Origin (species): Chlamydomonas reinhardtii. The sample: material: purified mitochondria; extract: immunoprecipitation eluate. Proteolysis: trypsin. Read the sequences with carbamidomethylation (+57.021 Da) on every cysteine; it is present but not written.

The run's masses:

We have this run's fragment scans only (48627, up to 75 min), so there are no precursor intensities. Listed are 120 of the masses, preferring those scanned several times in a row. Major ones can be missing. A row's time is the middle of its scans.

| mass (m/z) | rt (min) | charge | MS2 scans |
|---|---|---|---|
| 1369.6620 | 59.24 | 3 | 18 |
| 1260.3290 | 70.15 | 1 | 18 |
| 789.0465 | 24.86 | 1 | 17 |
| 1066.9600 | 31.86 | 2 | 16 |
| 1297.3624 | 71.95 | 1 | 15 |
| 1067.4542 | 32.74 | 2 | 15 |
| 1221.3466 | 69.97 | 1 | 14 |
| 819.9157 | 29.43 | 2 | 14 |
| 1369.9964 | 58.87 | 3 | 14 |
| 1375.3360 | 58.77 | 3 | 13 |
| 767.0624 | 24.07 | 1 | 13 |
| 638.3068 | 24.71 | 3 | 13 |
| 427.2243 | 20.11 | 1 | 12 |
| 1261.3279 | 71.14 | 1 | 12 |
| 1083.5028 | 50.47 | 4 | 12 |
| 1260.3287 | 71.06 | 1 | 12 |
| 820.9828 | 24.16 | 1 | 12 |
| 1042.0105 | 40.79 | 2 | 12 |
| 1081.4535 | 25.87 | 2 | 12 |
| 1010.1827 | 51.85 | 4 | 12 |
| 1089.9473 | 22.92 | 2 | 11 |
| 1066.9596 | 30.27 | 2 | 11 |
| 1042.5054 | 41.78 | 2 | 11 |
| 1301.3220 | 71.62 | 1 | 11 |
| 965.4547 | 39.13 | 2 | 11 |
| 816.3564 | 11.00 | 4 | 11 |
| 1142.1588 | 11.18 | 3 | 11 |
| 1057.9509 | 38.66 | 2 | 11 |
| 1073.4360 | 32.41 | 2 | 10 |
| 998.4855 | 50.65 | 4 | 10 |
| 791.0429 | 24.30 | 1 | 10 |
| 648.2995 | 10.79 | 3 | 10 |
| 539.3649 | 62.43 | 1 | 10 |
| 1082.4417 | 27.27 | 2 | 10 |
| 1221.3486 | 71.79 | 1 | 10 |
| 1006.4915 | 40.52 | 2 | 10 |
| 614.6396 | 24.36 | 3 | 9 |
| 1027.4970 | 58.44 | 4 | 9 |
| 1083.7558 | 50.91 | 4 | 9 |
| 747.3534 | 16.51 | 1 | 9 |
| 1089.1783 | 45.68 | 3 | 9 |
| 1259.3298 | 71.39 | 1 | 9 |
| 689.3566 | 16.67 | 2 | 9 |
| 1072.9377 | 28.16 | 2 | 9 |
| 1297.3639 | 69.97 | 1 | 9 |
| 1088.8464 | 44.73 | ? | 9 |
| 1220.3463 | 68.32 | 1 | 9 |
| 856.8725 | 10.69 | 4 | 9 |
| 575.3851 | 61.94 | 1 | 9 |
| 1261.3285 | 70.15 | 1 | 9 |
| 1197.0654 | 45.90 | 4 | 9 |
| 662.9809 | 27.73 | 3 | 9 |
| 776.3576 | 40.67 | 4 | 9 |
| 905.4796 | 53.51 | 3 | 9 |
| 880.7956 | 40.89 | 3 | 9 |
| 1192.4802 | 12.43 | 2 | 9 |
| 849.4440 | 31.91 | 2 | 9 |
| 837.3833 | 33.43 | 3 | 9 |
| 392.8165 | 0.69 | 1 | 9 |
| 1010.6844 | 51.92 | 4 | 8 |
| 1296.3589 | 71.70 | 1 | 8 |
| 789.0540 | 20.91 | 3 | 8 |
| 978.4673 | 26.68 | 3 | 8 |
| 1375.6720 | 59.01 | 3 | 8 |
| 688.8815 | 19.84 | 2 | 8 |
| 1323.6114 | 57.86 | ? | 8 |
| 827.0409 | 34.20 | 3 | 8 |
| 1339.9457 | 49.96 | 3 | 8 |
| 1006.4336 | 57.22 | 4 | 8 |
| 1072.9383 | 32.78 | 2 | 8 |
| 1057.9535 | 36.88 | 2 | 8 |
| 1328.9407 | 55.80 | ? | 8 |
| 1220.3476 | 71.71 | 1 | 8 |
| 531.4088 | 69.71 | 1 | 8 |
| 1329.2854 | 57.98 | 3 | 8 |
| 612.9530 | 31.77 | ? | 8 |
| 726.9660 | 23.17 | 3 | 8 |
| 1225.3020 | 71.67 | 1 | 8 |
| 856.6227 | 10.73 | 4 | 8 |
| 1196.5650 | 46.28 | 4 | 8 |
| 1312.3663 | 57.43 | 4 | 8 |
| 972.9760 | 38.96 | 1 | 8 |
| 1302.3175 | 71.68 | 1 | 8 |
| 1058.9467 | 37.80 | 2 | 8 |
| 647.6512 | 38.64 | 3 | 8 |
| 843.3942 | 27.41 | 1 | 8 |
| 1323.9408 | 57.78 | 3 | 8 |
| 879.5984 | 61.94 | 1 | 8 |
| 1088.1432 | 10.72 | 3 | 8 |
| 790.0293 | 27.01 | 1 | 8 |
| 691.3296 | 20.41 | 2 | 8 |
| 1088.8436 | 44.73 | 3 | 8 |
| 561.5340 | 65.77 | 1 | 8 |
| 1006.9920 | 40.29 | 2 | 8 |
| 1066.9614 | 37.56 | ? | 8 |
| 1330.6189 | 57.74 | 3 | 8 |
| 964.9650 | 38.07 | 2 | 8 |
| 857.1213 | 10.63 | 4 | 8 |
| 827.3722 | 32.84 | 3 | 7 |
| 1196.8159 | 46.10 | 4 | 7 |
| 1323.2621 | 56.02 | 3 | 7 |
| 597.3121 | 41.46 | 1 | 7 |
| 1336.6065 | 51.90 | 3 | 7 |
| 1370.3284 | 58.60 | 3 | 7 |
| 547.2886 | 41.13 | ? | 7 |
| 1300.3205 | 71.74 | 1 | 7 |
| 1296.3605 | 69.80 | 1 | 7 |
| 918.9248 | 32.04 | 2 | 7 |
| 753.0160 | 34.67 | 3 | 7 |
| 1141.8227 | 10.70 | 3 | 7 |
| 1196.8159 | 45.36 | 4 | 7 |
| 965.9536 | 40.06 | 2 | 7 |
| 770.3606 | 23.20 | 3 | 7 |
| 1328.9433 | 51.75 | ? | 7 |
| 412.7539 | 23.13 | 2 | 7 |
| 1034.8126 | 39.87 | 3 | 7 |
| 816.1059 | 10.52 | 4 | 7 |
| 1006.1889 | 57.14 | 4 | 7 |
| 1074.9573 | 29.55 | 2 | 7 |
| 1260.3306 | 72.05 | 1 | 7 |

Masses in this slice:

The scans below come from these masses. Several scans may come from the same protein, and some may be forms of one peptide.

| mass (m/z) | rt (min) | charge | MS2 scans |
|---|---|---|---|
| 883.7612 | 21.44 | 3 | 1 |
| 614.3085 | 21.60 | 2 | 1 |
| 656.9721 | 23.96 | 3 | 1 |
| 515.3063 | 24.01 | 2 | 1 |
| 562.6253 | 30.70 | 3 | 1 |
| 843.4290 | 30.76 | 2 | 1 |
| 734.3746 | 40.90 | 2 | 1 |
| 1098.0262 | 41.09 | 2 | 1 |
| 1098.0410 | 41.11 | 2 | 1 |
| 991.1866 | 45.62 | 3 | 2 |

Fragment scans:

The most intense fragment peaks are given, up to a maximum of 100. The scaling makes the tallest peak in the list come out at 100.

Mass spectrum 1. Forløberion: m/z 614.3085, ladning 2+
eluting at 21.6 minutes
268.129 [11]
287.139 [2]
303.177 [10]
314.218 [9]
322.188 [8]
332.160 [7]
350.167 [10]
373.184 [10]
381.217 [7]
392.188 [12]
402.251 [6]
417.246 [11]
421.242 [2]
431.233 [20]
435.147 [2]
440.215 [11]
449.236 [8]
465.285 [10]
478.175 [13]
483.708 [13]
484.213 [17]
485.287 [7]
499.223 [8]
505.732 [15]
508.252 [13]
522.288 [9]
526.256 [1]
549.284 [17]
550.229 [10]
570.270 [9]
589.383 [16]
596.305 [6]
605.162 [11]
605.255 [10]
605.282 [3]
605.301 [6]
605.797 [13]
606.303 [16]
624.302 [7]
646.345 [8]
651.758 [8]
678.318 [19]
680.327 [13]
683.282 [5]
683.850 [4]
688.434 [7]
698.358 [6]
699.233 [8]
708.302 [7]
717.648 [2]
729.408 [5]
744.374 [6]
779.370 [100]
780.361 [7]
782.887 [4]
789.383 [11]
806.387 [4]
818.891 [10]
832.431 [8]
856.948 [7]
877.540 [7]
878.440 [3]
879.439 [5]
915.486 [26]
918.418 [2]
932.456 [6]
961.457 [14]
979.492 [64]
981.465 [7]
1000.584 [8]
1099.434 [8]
Candidate peptides: unidentified

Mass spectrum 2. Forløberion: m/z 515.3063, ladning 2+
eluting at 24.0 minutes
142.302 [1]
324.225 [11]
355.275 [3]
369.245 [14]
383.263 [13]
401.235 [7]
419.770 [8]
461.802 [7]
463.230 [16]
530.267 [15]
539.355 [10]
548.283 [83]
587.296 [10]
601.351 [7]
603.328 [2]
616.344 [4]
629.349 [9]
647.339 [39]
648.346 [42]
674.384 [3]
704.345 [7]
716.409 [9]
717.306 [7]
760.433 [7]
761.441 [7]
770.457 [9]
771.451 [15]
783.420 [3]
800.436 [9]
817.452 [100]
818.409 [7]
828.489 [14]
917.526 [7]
Candidate peptides: {"LVGLVTSNAR": "90%"}
Peaks accounted for: 548.283 (y5), 647.339 (y6), 760.433 (y7), 817.452 (y8), 383.263 (b4), 530.267 (y5-H2O), 629.349 (y6-H2O), 800.436 (y8-NH3)

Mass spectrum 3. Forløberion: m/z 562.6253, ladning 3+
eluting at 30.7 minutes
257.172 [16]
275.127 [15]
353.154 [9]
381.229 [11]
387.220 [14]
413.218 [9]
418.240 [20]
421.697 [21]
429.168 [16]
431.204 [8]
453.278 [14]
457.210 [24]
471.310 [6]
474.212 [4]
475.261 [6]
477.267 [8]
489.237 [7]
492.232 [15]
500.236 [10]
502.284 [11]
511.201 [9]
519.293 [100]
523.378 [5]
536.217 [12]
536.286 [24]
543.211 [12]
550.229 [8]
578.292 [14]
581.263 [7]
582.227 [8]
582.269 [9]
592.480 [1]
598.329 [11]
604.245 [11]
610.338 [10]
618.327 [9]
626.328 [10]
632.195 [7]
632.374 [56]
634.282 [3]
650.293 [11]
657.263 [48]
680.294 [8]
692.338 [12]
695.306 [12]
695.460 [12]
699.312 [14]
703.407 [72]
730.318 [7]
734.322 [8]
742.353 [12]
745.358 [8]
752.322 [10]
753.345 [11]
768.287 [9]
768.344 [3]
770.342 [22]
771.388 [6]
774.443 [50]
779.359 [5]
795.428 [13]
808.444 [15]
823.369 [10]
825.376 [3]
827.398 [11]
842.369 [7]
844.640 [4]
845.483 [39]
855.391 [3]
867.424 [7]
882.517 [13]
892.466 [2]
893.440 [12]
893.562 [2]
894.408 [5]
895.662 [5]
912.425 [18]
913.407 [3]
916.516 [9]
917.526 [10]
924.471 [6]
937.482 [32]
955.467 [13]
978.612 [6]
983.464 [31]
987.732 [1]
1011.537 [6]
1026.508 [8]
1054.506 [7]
Candidate peptides: {"AGGGADGGGGLAAAAITATAR": "99%"}
Peaks accounted for: 418.240 (y4), 519.293 (y5), 632.374 (y6), 703.407 (y7), 774.443 (y8), 845.483 (y9), 916.516 (y10), 429.168 (b6), 543.211 (b8), 657.263 (b10), 770.342 (b11), 912.425 (b13), 983.464 (b14), 1054.506 (b15), 582.227 (b9-H2O), 752.322 (b11-H2O), 823.369 (b12-H2O), 894.408 (b13-H2O)

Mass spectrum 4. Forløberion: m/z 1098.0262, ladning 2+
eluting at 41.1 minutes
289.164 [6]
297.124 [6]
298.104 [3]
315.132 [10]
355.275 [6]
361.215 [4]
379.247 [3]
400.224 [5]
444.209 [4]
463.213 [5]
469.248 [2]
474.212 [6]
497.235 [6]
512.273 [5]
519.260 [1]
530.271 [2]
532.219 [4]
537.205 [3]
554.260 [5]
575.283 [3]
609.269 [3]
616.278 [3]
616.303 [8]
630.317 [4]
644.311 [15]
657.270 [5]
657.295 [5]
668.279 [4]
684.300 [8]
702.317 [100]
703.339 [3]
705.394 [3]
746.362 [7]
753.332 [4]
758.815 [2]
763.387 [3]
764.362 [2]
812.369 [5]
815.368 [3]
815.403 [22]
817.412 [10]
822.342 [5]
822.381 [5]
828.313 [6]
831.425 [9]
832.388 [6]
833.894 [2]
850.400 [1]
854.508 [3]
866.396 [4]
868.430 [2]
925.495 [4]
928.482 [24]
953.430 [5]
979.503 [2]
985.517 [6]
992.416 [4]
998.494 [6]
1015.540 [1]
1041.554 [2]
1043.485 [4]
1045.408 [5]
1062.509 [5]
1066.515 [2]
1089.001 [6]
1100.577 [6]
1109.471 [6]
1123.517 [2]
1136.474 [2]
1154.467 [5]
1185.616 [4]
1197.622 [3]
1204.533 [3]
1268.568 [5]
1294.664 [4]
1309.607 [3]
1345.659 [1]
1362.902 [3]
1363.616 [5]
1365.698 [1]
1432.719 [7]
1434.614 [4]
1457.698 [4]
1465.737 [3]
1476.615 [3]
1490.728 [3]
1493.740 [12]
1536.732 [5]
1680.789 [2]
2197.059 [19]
Candidate peptides: {"AQDLSFTSCSGILLPDGGSGGR": "99%"}
Peaks accounted for: 289.164 (y3), 702.317 (y8), 815.403 (y9), 928.482 (y10), 1041.554 (y11), 1185.616 (y13), 1345.659 (y14), 1680.789 (y17), 998.494 (y20++), 1062.509 (y21++), 315.132 (b3), 850.400 (b8), 1154.467 (b11), 1493.740 (b14), 684.300 (y8-H2O), 512.273 (y11-H2O++), 297.124 (b3-H2O), 298.104 (b3-NH3), 497.235 (b5-H2O), 644.311 (b6-H2O), 832.388 (b8-H2O), 992.416 (b9-H2O), 1136.474 (b11-H2O), 1363.616 (b13-NH3), 1465.737 (a14), 1089.001 (precursor-H2O++), 444.209 (int(QDLS))

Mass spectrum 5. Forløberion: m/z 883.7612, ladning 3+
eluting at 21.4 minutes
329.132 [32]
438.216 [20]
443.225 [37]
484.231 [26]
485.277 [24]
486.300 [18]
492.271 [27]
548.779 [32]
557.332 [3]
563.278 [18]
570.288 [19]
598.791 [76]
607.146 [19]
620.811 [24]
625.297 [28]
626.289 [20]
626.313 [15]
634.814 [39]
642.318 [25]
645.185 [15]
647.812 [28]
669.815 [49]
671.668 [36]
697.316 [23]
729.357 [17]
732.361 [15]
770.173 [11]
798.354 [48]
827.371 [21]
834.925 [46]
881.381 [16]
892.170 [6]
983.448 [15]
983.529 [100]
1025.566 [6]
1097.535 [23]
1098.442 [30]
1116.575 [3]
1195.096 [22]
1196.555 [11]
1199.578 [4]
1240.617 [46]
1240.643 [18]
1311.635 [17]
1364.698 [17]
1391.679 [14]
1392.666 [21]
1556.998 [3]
Candidate peptides: {"GGQPQSAAAGSAAAAAAAPCPSTAAAAPAAR": "90%"}
Peaks accounted for: 485.277 (y5), 983.529 (y11), 492.271 (y11++), 1240.617 (y13), 620.811 (y13++), 1311.635 (y14), 626.289 (b7), 697.316 (b8), 983.448 (b12), 1196.555 (b15), 563.278 (y12-H2O++), 647.812 (y14-NH3++), 1364.698 (y15-H2O), 1195.096 (y28-H2O++), 1391.679 (b18-H2O), 1392.666 (b18-NH3)

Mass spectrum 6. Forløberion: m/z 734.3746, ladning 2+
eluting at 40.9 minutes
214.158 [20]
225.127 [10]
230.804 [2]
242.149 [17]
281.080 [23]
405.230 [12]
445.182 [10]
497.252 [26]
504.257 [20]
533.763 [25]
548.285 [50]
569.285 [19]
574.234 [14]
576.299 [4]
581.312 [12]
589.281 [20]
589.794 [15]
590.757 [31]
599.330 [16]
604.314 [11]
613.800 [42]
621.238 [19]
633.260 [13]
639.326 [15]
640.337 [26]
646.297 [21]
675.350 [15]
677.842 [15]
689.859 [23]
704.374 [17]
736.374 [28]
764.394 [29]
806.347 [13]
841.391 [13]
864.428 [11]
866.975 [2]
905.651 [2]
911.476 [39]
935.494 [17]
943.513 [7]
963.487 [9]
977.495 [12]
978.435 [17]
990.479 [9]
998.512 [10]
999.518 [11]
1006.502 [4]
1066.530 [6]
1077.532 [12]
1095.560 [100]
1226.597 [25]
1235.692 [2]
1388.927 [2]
Candidate peptides: {"LQMPSFGPLHQAAA": "99%"}
Peaks accounted for: 497.252 (y5), 764.394 (y8), 911.476 (y9), 998.512 (y10), 1095.560 (y11), 548.285 (y11++), 1226.597 (y12), 613.800 (y12++), 677.842 (y13++), 242.149 (b2), 689.859 (b13++), 1077.532 (y11-H2O), 225.127 (b2-NH3), 841.391 (b8-NH3), 214.158 (a2), 999.518 (y10 iso1)

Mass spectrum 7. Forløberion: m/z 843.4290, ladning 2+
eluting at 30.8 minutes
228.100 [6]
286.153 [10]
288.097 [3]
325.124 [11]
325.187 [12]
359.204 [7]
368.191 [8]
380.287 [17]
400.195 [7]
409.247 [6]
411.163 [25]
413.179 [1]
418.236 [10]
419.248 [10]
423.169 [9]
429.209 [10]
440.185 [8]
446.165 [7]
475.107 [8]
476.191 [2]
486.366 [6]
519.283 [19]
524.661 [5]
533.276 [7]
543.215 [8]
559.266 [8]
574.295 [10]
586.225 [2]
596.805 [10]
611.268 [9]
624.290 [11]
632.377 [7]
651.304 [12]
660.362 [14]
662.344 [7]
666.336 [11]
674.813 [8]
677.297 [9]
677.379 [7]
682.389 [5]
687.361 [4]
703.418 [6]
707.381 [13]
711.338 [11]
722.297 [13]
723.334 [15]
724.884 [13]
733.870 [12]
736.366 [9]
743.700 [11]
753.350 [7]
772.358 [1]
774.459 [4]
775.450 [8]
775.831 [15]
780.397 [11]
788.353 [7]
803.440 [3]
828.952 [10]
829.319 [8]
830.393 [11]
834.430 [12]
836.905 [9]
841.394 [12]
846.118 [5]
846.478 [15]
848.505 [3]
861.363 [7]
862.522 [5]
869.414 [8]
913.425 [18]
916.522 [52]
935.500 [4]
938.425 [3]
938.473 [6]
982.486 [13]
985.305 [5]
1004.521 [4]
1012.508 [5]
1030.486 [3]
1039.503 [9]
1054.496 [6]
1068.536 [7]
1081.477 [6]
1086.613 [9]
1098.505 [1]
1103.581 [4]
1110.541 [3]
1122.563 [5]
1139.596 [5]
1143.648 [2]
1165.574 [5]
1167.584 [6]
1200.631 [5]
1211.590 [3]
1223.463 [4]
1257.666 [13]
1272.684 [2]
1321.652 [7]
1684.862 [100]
The same neutral mass as scan 3, at another charge and at about the same time. The peaks in common include scan 3's b8, b15, y4, y5, y6, y7, y8 and y10.
Candidate peptides: {"AGGGADGGGGLAAAAITATAR": "99%"}
Peaks accounted for: 418.236 (y4), 519.283 (y5), 632.377 (y6), 703.418 (y7), 774.459 (y8), 916.522 (y10), 1086.613 (y12), 1143.648 (y13), 1257.666 (y15), 543.215 (b8), 841.394 (b12), 1054.496 (b15), 1167.584 (b16), 411.163 (b6-H2O), 1321.652 (b18-H2O), 834.430 (precursor-H2O++)

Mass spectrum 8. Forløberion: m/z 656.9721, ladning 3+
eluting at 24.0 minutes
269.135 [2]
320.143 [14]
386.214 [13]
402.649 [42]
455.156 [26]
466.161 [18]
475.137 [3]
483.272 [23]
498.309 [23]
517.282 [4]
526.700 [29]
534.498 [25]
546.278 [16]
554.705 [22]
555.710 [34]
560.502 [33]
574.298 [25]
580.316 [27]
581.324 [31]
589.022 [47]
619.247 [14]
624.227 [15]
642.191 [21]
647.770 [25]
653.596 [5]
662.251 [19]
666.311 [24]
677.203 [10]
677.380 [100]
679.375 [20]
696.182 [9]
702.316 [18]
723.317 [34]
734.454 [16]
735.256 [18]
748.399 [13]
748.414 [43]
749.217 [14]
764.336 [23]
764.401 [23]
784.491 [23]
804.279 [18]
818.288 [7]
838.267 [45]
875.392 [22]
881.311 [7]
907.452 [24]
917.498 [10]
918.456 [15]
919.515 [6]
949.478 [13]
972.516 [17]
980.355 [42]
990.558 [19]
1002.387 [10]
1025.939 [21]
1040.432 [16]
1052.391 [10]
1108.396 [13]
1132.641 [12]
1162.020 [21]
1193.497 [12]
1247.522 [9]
Candidate peptides: {"SCCGACAAAAAGIAPPPGPGR": "90%"}
Peaks accounted for: 386.214 (y4), 483.272 (y5), 580.316 (y6), 677.380 (y7), 748.414 (y8), 696.182 (b6), 838.267 (b8), 980.355 (b10), 1108.396 (b12), 972.516 (y11-NH3), 749.217 (b7-H2O)

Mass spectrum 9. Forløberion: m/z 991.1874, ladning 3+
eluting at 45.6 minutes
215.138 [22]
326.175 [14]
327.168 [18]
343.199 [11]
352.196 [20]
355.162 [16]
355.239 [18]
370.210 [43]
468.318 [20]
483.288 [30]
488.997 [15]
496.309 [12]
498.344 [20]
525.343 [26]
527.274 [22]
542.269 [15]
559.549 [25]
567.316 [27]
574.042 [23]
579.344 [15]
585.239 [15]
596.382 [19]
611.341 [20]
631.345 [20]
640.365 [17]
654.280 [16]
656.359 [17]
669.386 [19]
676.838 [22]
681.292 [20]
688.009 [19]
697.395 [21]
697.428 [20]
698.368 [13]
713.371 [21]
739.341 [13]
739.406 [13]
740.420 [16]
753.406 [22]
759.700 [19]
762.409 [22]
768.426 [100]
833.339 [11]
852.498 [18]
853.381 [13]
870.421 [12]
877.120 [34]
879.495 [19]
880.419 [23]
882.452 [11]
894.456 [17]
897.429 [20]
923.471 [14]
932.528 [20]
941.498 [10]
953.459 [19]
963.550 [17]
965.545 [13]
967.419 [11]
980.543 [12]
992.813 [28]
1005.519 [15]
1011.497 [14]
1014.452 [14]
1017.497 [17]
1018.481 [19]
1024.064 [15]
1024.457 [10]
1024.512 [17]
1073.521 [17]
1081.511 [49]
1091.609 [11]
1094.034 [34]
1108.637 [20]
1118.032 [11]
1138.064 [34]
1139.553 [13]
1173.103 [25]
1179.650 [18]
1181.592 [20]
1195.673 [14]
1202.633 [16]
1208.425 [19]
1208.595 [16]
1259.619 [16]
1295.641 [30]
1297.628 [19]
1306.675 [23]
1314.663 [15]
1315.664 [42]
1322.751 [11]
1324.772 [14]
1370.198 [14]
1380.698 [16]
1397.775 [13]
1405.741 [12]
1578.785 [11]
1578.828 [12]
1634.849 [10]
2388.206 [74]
Candidate peptides: {"LLAQVDGAGGGGGAGGGGPEAQQQQLLQLQPV": "90%"}
Peaks accounted for: 215.138 (y2), 343.199 (y3), 697.428 (y6), 1322.751 (y11), 525.343 (b5), 640.365 (b6), 697.395 (b7), 768.426 (b8), 1181.592 (b15), 1295.641 (b17), 2388.206 (b27), 326.175 (y3-NH3), 567.316 (y5-NH3), 355.162 (int(GPEA)), 370.210 (int(QQL)), 468.318 (int(LLQL))

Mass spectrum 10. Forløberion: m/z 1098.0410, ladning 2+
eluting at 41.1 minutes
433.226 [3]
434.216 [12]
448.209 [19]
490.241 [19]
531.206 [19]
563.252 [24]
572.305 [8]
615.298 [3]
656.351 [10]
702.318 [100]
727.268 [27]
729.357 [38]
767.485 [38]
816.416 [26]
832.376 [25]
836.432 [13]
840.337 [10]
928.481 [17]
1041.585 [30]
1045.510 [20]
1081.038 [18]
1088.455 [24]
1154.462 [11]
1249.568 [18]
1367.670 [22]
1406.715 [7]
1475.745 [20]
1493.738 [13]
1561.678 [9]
The same precursor as scan 4 and at about the same time. The peaks in common include scan 4's b11, b14, y8 and y10.
Candidate peptides: {"AQDLSFTSCSGILLPDGGSGGR": "60%"}
Peaks accounted for: 490.241 (y6), 702.318 (y8), 928.481 (y10), 1041.585 (y11), 1154.462 (b11), 1493.738 (b14), 832.376 (b8-H2O), 1249.568 (b12-H2O), 1475.745 (b14-H2O)

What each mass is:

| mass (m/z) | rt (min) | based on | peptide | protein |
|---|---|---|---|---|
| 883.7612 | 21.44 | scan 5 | GGQPQSAAAGSAAAAAAAPCPSTAAAAPAAR | Glyoxysomal processing protease, glyoxysomal (A0A2K3D6D8) |
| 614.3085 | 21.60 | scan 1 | unknown | - |
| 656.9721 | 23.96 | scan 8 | SCCGACAAAAAGIAPPPGPGR | Glyoxysomal processing protease, glyoxysomal (A0A2K3D6D8) |
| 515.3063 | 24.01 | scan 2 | LVGLVTSNAR | Glyoxysomal processing protease, glyoxysomal (A0A2K3D6D8) |
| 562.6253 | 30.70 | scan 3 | AGGGADGGGGLAAAAITATAR | Glyoxysomal processing protease, glyoxysomal (A0A2K3D6D8) |
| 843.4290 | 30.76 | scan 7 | AGGGADGGGGLAAAAITATAR | Glyoxysomal processing protease, glyoxysomal (A0A2K3D6D8) |
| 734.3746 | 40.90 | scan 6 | LQMPSFGPLHQAAA | Glyoxysomal processing protease, glyoxysomal (A0A2K3D6D8) |
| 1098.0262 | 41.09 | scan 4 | AQDLSFTSCSGILLPDGGSGGR | Glyoxysomal processing protease, glyoxysomal (A0A2K3D6D8) |
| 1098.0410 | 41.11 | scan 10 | AQDLSFTSCSGILLPDGGSGGR (uncertain) | Glyoxysomal processing protease, glyoxysomal (A0A2K3D6D8), if the peptide is right |
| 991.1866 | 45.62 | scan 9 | LLAQVDGAGGGGGAGGGGPEAQQQQLLQLQPV | Glyoxysomal processing protease, glyoxysomal (A0A2K3D6D8) |

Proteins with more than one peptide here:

- Scans 2, 3, 4, 5, 6, 7, 8 and 9: 7 peptides of Glyoxysomal processing protease, glyoxysomal (CHLRE_12g548200v5, A0A2K3D6D8). These scans cover residues 31-52, 220-240, 448-479, 831-851, 1021-1030, 1130-1160 and 1178-1191 of its 1249 residues. Scan 10 may belong here too.